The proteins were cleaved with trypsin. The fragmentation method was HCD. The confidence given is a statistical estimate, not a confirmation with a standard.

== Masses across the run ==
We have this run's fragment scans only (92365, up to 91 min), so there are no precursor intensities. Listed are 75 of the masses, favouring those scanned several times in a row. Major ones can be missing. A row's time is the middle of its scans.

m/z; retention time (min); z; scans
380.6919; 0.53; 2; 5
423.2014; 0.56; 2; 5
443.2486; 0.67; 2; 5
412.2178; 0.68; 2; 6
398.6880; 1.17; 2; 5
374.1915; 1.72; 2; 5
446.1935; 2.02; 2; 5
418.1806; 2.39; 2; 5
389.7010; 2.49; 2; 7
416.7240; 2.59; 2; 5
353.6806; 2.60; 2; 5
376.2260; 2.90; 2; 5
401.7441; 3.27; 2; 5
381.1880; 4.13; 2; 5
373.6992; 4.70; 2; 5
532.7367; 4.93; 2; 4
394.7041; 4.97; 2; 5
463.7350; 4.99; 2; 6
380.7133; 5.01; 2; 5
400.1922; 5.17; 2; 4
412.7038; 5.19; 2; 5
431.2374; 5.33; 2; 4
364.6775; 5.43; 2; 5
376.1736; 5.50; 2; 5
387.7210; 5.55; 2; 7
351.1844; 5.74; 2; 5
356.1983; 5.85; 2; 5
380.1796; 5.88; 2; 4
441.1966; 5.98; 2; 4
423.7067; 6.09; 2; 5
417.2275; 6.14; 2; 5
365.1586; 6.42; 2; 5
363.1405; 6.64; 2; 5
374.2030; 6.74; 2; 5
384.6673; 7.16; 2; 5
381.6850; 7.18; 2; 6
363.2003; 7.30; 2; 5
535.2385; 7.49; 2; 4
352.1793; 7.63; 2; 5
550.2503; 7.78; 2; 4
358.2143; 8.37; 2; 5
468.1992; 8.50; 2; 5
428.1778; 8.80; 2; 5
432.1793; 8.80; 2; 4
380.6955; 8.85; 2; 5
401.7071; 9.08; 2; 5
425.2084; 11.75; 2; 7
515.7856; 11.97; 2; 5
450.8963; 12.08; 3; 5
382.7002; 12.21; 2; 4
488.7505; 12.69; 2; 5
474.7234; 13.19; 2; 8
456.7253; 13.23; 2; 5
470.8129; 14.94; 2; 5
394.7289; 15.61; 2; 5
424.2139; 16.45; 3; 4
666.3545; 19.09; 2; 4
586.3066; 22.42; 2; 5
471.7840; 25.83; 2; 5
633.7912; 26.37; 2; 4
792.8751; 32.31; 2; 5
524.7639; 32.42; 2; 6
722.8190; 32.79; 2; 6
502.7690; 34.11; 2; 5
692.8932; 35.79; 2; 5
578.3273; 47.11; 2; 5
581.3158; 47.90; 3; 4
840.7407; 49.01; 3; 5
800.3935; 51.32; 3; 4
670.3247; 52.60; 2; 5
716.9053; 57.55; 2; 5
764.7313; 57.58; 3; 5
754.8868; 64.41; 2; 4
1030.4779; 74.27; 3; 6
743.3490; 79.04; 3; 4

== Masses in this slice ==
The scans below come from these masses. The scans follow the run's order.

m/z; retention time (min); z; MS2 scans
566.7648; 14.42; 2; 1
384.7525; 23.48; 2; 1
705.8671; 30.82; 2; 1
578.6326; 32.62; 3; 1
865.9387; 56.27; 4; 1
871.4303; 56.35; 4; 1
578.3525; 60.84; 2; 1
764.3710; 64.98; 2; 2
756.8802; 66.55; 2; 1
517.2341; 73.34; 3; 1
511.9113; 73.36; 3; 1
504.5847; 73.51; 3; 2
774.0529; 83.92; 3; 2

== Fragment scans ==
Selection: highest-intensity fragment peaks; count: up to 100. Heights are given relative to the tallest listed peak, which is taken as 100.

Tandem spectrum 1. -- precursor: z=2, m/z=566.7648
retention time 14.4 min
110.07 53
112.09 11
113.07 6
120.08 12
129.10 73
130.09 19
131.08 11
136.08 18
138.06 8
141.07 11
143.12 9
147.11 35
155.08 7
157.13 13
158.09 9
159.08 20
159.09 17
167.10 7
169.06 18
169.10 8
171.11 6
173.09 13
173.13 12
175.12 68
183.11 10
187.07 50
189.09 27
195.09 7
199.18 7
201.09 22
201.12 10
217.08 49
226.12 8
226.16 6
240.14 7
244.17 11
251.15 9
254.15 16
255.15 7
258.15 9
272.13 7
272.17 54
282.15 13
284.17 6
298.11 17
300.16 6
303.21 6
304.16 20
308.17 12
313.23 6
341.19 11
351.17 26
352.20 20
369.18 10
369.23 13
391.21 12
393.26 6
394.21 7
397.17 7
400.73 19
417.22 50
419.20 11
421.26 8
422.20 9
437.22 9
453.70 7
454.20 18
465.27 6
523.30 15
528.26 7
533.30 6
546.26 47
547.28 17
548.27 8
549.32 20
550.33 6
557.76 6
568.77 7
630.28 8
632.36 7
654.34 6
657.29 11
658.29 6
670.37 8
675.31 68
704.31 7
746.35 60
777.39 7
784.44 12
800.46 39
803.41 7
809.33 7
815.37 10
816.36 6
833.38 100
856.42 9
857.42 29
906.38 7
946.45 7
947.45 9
Matched peaks: no ion series assigned
Possible sequences: unknown

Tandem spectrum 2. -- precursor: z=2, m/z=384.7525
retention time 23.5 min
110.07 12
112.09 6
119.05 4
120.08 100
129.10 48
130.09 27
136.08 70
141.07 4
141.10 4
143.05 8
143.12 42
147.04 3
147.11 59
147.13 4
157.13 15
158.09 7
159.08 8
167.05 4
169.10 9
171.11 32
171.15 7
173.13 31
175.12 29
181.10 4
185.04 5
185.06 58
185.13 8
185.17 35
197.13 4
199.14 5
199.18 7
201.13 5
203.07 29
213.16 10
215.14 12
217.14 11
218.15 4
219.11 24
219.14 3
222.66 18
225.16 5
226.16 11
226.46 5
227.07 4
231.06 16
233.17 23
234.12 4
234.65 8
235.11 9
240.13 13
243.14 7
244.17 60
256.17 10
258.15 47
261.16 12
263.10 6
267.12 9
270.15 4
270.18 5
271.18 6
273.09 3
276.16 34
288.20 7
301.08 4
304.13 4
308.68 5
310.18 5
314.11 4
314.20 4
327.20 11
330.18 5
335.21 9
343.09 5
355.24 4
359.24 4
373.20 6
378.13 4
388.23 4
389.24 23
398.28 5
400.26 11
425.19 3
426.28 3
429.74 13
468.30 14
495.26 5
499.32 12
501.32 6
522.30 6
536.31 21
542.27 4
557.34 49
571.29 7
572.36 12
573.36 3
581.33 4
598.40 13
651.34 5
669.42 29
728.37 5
Matched peaks:
y1	147.11
y2	244.17
y4	400.26
y5	499.32
y6	598.40
b2	171.11
b3	270.18
b5	426.28
y1-H2O	129.10
y1-NH3	130.09
y2-H2O	226.16
a2	143.12
a5	398.28
VVG internal	256.17
VVGV internal	355.24
Possible sequences:
1) VAVVGVPK, 0.99

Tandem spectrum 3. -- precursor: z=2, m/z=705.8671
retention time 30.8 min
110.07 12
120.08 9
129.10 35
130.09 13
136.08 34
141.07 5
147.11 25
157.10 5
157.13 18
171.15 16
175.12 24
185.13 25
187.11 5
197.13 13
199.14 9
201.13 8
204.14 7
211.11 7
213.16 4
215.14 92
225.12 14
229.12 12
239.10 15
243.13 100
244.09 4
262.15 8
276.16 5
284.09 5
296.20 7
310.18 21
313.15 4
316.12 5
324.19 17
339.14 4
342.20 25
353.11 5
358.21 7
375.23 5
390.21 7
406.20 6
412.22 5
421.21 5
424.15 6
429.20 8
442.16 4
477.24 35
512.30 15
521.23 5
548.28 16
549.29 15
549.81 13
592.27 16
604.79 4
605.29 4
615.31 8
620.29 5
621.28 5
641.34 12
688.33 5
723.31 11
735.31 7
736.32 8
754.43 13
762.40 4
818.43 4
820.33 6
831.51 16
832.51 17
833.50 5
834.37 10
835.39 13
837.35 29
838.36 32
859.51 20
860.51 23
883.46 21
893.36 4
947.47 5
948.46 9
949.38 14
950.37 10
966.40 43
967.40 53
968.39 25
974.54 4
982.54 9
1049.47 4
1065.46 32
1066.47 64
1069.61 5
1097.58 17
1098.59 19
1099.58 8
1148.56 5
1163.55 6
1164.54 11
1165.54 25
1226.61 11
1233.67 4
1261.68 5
Matched peaks:
y1	175.12
y2	262.15
y3	375.23
y4	512.30
y5	641.34
y6	754.43
y7	883.46
y8	982.54
y9	1097.58
y9^2	549.29
y10	1226.61
b2	185.13
b4	429.20
y3-NH3	358.21
y10-NH3^2	605.29
a2	157.13
immonium H	110.07
y9+i	1098.59
Possible sequences:
1) LAEDVELEHISR, 0.90

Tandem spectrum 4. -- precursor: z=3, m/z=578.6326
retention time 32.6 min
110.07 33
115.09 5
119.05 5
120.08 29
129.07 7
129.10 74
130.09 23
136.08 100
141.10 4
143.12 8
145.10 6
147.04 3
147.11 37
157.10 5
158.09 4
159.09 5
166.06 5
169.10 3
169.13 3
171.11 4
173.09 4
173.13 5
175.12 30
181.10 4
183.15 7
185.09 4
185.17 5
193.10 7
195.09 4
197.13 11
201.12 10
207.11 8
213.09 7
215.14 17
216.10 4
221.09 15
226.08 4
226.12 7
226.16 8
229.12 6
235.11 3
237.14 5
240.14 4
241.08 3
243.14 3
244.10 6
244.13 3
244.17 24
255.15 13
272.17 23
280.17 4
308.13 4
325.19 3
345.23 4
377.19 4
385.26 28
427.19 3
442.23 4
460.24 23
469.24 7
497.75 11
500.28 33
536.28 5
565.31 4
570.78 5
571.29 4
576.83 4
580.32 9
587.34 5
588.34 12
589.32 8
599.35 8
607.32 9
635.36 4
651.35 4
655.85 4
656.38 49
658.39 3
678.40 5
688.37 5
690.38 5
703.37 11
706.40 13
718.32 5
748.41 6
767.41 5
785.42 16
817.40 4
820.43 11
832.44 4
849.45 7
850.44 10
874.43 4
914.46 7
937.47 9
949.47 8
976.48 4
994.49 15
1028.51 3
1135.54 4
Matched peaks:
y1	175.12
y2	272.17
y3	385.26
y4	500.28
y5	599.35
y6	656.38
y7	785.42
y8	914.46
y9	1028.51
y10^2	571.29
b2	169.10
b7	706.40
b8	820.43
b9	949.47
b11	1135.54
y1-NH3	158.09
y2-NH3	255.15
y7-H2O	767.41
b7-H2O	688.37
a2	141.10
PTHSVL internal	635.36
immonium H	110.07
Possible sequences:
1) APTHSVLNEEGVDLPR, 0.99

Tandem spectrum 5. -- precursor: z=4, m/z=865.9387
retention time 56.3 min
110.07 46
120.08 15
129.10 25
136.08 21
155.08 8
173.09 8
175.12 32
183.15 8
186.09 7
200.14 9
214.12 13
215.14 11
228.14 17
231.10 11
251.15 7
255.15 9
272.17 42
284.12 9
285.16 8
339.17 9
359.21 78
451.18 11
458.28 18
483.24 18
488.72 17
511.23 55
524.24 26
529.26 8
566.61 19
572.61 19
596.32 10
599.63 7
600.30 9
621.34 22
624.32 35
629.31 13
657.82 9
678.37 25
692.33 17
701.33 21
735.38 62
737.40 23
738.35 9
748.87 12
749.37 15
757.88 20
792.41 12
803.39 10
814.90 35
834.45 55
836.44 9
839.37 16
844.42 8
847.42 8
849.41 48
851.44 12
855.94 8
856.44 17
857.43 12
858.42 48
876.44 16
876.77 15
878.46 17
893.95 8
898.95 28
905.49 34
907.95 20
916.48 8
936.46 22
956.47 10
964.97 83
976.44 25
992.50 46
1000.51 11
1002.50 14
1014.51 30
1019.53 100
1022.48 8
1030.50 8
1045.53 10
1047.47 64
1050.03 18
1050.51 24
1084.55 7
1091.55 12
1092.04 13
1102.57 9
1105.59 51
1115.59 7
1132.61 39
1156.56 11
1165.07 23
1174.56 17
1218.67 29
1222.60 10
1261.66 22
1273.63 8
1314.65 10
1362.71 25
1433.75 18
Matched peaks:
y1	175.12
y2	272.17
y3	359.21
y4	458.28
y5	621.34
y6	735.38
y7	834.45
y8	905.49
y9	1019.53
y10	1132.61
y11	1261.66
y12	1362.71
y13	1433.75
y22^2	1102.57
b7	839.37
b8	976.44
b8^2	488.72
b9	1047.47
b9^2	524.24
b11^2	629.31
b12^2	657.82
b13^2	701.33
b14^2	757.88
b15^2	814.90
b16^2	858.42
b16^3	572.61
b17^2	907.95
b18^2	936.46
b19^2	964.97
b20^2	1014.51
b21^2	1050.03
b23^2	1165.07
b26^3	876.44
y2-NH3	255.15
y9-NH3	1002.50
y10-NH3	1115.59
b13-H2O^2	692.33
b14-H2O^2	748.87
b16-H2O^2	849.41
b17-H2O^2	898.95
b19-NH3^2	956.47
b22-H2O^2	1091.55
b22-NH3^2	1092.04
b23-NH3^2	1156.56
AT-H2O internal	155.08
AT internal	173.09
NA internal	186.09
LN-CO internal	200.14
VN internal	214.12
LN internal	228.14
TE internal	231.10
NAV internal	285.16
SAEY internal	451.18
immonium H	110.07
immonium Y	136.08
b14-H2O^2+i	749.37
Possible sequences:
1) RSAEYMTHAPLGSLNSVGGVATEINAVNYVSPR, 0.99

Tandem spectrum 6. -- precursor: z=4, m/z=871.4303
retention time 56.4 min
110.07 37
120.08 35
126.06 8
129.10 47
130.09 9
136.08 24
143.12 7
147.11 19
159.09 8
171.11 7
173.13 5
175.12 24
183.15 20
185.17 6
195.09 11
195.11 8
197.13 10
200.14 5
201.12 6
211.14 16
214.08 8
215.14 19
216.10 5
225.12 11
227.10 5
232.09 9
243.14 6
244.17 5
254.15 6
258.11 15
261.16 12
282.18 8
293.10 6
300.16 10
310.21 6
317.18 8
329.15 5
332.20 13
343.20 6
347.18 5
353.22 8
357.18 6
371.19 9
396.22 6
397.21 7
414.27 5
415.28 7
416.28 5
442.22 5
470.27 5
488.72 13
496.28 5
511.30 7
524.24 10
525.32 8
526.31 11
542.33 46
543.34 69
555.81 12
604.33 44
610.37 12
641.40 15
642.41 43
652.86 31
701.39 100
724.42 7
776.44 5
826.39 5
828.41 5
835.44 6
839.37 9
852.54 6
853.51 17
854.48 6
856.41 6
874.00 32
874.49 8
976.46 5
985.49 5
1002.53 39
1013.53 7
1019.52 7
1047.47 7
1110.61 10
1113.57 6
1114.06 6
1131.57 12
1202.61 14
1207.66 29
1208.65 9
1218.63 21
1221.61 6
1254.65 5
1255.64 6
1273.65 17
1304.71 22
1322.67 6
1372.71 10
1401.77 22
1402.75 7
Matched peaks: no ion series assigned
Possible sequences: no peptide assigned

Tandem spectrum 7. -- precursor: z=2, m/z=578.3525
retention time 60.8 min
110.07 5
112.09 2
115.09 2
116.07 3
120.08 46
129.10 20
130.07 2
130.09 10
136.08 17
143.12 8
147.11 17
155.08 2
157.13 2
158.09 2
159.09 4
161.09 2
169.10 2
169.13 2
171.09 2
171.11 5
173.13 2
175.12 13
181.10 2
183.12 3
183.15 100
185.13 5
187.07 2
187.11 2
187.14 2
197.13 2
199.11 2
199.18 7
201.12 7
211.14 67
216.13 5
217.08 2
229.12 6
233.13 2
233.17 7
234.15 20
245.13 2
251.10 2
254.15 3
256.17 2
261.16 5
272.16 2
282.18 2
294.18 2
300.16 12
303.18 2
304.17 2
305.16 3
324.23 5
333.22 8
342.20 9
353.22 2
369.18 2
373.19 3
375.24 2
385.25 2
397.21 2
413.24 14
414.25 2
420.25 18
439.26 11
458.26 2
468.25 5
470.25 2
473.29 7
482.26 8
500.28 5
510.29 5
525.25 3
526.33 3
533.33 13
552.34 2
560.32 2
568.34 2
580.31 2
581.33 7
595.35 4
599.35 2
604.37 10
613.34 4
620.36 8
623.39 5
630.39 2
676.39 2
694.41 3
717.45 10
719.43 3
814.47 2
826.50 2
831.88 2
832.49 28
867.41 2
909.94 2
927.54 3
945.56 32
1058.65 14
Matched peaks:
y1	147.11
y2	234.15
y3	333.22
y4	420.25
y5	533.33
y6	604.37
y7	717.45
y8	832.49
y9	945.56
y9^2	473.29
y10	1058.65
b2	211.14
b3	324.23
b4	439.26
b5	552.34
y1-H2O	129.10
y1-NH3	130.09
y2-H2O	216.13
y8-H2O	814.47
a2	183.15
LA-CO internal	157.13
SV-H2O internal	169.10
LS-CO internal	173.13
LA internal	185.13
SV internal	187.11
LS internal	201.12
ID internal	229.12
ALS-H2O internal	254.15
ALS internal	272.16
DLA internal	300.16
LID internal	342.20
LALS internal	385.25
IDLA internal	413.24
Possible sequences:
1) PLIDLALSVSK, 0.99

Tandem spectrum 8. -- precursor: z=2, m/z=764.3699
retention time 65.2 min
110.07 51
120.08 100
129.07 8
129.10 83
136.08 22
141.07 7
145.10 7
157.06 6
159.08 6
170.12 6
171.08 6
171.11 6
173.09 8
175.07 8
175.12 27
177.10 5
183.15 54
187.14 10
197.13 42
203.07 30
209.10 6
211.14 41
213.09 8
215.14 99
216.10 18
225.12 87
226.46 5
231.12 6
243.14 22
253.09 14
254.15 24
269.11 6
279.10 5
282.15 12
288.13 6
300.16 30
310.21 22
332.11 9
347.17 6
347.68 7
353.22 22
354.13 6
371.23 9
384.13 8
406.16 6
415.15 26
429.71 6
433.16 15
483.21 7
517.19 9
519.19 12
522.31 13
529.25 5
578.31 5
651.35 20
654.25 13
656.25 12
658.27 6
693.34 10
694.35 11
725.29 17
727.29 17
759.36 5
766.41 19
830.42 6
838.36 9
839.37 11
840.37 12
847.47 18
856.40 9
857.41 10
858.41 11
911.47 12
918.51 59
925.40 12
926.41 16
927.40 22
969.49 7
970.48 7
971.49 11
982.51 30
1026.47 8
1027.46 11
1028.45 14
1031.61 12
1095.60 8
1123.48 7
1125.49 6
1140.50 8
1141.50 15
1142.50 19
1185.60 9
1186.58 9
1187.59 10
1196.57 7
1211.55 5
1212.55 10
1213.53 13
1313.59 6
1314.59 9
Matched peaks:
y1	175.12
y4	522.31
y5	651.35
y7	911.47
y8	982.51
y9	1095.60
b2	203.07
b3	332.11
b4	433.16
y7-CH4SO	847.47
y8-CH4SO	918.51
b4-H2O	415.15
a2	175.07
immonium Y	136.08
Possible sequences:
1) SDETIAM(ox)IEAYLR, 0.90

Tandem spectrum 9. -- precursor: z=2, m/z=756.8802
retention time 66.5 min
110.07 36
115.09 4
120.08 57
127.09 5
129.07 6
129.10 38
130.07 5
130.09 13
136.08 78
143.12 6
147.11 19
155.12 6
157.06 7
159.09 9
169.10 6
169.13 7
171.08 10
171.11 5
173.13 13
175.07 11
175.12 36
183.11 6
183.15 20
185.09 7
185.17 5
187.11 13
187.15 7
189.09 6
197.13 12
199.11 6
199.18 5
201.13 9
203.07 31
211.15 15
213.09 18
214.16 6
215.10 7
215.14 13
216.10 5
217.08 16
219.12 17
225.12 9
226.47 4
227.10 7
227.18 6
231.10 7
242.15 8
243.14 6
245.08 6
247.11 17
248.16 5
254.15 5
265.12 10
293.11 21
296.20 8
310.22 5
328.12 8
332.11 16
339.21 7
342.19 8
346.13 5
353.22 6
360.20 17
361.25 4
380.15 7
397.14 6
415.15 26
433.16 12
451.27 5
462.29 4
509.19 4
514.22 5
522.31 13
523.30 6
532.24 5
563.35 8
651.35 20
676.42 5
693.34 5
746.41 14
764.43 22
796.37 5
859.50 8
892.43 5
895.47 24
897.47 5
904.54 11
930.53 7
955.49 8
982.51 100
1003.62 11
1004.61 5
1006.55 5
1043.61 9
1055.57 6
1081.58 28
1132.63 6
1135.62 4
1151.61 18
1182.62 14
Matched peaks:
y1	175.12
y3	451.27
y4	522.31
y5	651.35
y6	764.43
y7	895.47
b2	203.07
b3	332.11
b4	433.16
y6-H2O	746.41
b4-H2O	415.15
a2	175.07
DET-H2O internal	328.12
DET internal	346.13
immonium Y	136.08
Possible sequences:
1) SDETIAMIEAYLR with an M+1 precursor, 0.90

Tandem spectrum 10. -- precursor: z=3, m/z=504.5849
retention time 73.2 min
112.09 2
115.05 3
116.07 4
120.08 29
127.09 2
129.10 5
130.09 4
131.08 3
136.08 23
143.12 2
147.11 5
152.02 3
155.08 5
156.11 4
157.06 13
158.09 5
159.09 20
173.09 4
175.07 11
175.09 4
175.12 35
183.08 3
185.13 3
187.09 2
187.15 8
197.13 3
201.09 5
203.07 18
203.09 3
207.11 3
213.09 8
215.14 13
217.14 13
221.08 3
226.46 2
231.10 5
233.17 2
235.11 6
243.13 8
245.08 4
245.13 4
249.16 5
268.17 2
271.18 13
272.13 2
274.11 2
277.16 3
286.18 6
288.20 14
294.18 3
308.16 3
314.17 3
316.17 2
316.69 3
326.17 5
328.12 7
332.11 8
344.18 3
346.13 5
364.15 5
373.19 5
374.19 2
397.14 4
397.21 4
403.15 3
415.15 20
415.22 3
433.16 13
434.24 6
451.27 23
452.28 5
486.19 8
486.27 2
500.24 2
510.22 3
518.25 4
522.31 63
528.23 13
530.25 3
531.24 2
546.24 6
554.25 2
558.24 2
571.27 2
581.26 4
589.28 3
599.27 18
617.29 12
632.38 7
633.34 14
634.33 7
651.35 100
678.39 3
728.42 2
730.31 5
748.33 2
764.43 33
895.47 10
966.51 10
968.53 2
Compared with scan 8, the neutral mass is about 15.99 Da lighter. Shared peaks include that scan's b2, b3, b4, y1, y4 and y5. Moved by the same mass: scan 8's y7 to 895.47, y8 to 966.51.
Matched peaks:
y1	175.12
y2	288.20
y3	451.27
y4	522.31
y5	651.35
y6	764.43
y7	895.47
y8	966.51
b2	203.07
b3	332.11
b4	433.16
b5	546.24
b7	748.33
y1-NH3	158.09
y2-NH3	271.18
y3-NH3	434.24
y5-H2O	633.34
b4-H2O	415.15
b5-H2O	528.23
b6-H2O	599.27
b7-H2O	730.31
a2	175.07
a5	518.25
EA-CO internal	173.09
AM-CO internal	175.09
EA-H2O internal	183.08
IA internal	185.13
TI-CO internal	187.15
TI-H2O internal	197.13
EA internal	201.09
AM internal	203.09
AY-CO internal	207.11
ET-H2O internal	213.09
TI internal	215.14
MI-CO internal	217.14
ET internal	231.10
AY internal	235.11
IE internal	243.13
DE internal	245.08
MI internal	245.13
YL-CO internal	249.16
TIA-H2O internal	268.17
YL internal	277.16
TIA internal	286.18
IEA internal	314.17
IAM internal	316.17
ETI-H2O internal	326.17
ETI internal	344.18
EAY internal	364.15
ETIA internal	415.22
immonium R-NH3	112.09
immonium Y	136.08
Possible sequences:
1) SDETIAMIEAYLR, 0.99

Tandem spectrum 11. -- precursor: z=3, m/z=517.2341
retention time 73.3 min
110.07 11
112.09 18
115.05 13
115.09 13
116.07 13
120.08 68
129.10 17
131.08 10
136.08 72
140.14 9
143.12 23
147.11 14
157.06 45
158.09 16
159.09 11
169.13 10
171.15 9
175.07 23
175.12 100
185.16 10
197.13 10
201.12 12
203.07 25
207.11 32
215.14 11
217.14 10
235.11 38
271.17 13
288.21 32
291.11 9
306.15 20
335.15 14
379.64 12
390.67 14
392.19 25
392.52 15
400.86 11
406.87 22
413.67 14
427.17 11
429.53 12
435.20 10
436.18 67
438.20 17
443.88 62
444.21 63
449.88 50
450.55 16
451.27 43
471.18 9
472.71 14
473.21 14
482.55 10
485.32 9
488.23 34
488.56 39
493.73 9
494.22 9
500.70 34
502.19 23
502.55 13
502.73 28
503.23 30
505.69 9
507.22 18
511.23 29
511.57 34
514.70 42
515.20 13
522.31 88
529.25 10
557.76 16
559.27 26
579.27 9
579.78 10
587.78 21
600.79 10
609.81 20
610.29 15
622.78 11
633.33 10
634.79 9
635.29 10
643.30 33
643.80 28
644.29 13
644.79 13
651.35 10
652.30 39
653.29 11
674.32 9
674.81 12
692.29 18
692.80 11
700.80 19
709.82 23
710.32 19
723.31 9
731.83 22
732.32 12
Compared with scan 10, this peptide measures about 37.95 Da heavier. Shared peaks include that scan's b2, y1, y2, y3 and y4.
Matched peaks:
y1	175.12
y2	288.21
y3	451.27
y4	522.31
y8^2	502.73
y9^2	559.27
y10^2	609.81
y10^3	406.87
y11^2	674.32
y11^3	449.88
y12^2	731.83
y12^3	488.23
b2	203.07
y1-NH3	158.09
y2-NH3	271.17
y8-H2O^2	493.73
y8-NH3^2	494.22
y10-H2O^2	600.79
y12-NH3^2	723.31
a2	175.07
precursor-H2O^3	511.23
precursor-NH3^3	511.57
immonium R-NH3	112.09
immonium Y	136.08
y12^3+i	488.56
y8^2+i	503.23
Possible sequences:
1) SDETIAMIEAYLR, carrying a calcium ion in place of two protons (+37.947 Da) at an undetermined site, 0.90

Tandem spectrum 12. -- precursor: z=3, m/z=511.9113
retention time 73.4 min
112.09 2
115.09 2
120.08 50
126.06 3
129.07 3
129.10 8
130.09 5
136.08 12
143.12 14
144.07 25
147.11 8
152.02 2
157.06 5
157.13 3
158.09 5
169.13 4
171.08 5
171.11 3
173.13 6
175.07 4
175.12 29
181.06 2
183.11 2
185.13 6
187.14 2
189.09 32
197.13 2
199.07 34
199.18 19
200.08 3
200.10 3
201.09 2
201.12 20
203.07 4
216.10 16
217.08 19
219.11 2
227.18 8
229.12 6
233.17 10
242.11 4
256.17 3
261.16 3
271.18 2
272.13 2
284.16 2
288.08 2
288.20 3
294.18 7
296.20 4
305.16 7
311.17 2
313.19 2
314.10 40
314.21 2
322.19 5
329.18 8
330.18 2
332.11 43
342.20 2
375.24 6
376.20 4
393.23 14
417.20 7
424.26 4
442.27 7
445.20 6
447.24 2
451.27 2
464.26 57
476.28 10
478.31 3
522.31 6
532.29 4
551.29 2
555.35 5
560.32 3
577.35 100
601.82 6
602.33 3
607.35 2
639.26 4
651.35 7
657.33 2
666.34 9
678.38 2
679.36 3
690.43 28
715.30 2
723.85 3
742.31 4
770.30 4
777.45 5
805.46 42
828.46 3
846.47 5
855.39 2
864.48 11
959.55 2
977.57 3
Matched peaks: no ion series assigned
Possible sequences: unknown

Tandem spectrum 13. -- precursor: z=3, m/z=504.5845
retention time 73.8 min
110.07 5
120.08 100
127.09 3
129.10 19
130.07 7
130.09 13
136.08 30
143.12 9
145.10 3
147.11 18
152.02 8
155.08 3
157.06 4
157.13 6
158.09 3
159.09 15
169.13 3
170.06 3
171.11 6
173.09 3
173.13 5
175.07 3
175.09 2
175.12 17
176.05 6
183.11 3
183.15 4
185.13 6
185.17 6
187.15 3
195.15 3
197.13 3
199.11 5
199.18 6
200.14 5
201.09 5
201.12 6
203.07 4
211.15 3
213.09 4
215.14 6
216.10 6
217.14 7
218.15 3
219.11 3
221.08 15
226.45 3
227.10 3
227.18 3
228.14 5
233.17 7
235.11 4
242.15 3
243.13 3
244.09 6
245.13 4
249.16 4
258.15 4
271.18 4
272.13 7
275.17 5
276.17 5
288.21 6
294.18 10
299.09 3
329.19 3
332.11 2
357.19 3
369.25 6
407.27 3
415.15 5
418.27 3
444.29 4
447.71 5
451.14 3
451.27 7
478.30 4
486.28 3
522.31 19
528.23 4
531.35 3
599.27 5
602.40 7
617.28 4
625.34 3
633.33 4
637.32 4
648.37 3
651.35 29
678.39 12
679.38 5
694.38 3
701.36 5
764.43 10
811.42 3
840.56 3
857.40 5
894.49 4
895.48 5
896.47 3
The same precursor as scan 10. Recurring here: scan 10's b3, y1, y2, y3, y4, y5, y6 and y7.
Matched peaks:
y1	175.12
y2	288.21
y3	451.27
y4	522.31
y5	651.35
y6	764.43
y7	895.48
b2	203.07
b3	332.11
b6	617.28
y1-NH3	158.09
y2-NH3	271.18
y5-H2O	633.33
b4-H2O	415.15
b5-H2O	528.23
b6-H2O	599.27
a2	175.07
immonium Y	136.08
Possible sequences:
1) SDETIAMIEAYLR, 0.99

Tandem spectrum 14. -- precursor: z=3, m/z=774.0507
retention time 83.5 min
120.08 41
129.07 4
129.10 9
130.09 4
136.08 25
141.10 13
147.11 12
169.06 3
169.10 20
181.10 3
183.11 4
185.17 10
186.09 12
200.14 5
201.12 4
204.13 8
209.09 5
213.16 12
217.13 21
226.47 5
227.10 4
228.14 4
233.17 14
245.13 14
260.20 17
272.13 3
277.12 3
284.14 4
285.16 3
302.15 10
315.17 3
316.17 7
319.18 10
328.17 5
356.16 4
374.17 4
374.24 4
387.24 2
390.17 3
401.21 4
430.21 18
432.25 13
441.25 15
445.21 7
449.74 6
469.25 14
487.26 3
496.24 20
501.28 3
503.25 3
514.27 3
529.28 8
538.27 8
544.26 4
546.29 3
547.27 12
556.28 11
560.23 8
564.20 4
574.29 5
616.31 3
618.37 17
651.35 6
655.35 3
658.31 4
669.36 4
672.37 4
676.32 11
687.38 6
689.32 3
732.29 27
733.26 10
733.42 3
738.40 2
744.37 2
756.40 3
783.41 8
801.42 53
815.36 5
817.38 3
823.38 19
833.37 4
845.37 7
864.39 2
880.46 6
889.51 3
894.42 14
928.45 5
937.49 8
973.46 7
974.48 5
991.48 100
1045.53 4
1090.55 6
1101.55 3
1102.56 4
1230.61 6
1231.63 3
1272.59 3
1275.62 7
Matched peaks:
y1	147.11
y2	260.20
y4	432.25
y5	547.27
y6	676.32
y7	823.38
y8	894.42
y9	991.48
y9^2	496.24
y10	1090.55
y12	1275.62
b2	227.10
b3	374.17
b4	487.26
b5	574.29
b6	687.38
b7	801.42
b9	1045.53
b10	1102.56
b11	1230.61
y1-H2O	129.10
y1-NH3	130.09
y6-H2O	658.31
y9-H2O	973.46
b2-H2O	209.09
b3-H2O	356.16
b4-H2O	469.25
b5-H2O	556.28
b6-H2O	669.36
b7-H2O	783.41
b8-H2O	880.46
PA-CO internal	141.10
PA internal	169.10
IS-H2O internal	183.11
GQ internal	186.09
LN-CO internal	200.14
IS internal	201.12
PF-CO internal	217.13
LN internal	228.14
PF internal	245.13
FE internal	277.12
GQV internal	285.16
PFG internal	302.15
SLN internal	315.17
PAF internal	316.17
PFGQ internal	430.21
PAFE internal	445.21
PFGQV internal	529.28
PAFED internal	560.23
PFISLN internal	672.37
immonium F	120.08
Possible sequences:
1) EPFISLNPFGQVPAFEDGDLK, 0.90

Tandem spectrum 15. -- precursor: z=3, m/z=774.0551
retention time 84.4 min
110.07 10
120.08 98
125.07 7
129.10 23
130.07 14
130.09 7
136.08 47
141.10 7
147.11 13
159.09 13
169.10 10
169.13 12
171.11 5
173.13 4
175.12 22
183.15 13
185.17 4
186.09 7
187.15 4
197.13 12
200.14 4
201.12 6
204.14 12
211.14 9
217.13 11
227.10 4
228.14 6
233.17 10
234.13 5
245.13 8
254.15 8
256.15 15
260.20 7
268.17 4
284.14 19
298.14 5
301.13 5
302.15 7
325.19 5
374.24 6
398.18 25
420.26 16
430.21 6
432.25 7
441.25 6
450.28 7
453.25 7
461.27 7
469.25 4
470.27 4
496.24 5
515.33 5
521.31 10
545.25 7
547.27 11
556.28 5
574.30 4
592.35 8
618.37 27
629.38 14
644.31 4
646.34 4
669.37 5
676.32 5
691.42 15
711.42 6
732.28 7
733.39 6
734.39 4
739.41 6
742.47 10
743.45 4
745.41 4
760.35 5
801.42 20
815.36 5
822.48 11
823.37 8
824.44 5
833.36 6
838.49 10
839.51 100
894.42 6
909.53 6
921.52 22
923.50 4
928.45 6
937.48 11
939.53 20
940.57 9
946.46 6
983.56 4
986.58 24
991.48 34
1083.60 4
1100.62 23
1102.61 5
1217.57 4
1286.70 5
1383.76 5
The same precursor as scan 14. Shared peaks include scan 14's y1, y2, y4, y5, y6, y8, y9 and y9^2.
Matched peaks:
y1	147.11
y2	260.20
y4	432.25
y5	547.27
y6	676.32
y8	894.42
y9	991.48
y9^2	496.24
b2	227.10
b5	574.30
b7	801.42
y1-H2O	129.10
y1-NH3	130.09
b4-H2O	469.25
b5-H2O	556.28
b6-H2O	669.37
VPA internal	268.17
PFG internal	302.15
LNP internal	325.19
PFGQ internal	430.21
immonium F	120.08
Possible sequences:
1) EPFISLNPFGQVPAFEDGDLK, 0.99

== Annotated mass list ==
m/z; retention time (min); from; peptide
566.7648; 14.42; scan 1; no label
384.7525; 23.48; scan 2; VAVVGVPK
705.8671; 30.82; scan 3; LAEDVELEHISR
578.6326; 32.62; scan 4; APTHSVLNEEGVDLPR
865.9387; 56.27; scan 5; RSAEYMTHAPLGSLNSVGGVATEINAVNYVSPR
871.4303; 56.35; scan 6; no label
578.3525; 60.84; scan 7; PLIDLALSVSK
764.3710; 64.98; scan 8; SDETIAM(ox)IEAYLR
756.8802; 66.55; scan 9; SDETIAMIEAYLR with an M+1 precursor
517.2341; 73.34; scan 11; SDETIAMIEAYLR with a calcium ion in place of two protons (+37.947 Da); the site is not settled
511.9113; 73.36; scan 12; no label
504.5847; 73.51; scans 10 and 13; SDETIAMIEAYLR
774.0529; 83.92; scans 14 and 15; EPFISLNPFGQVPAFEDGDLK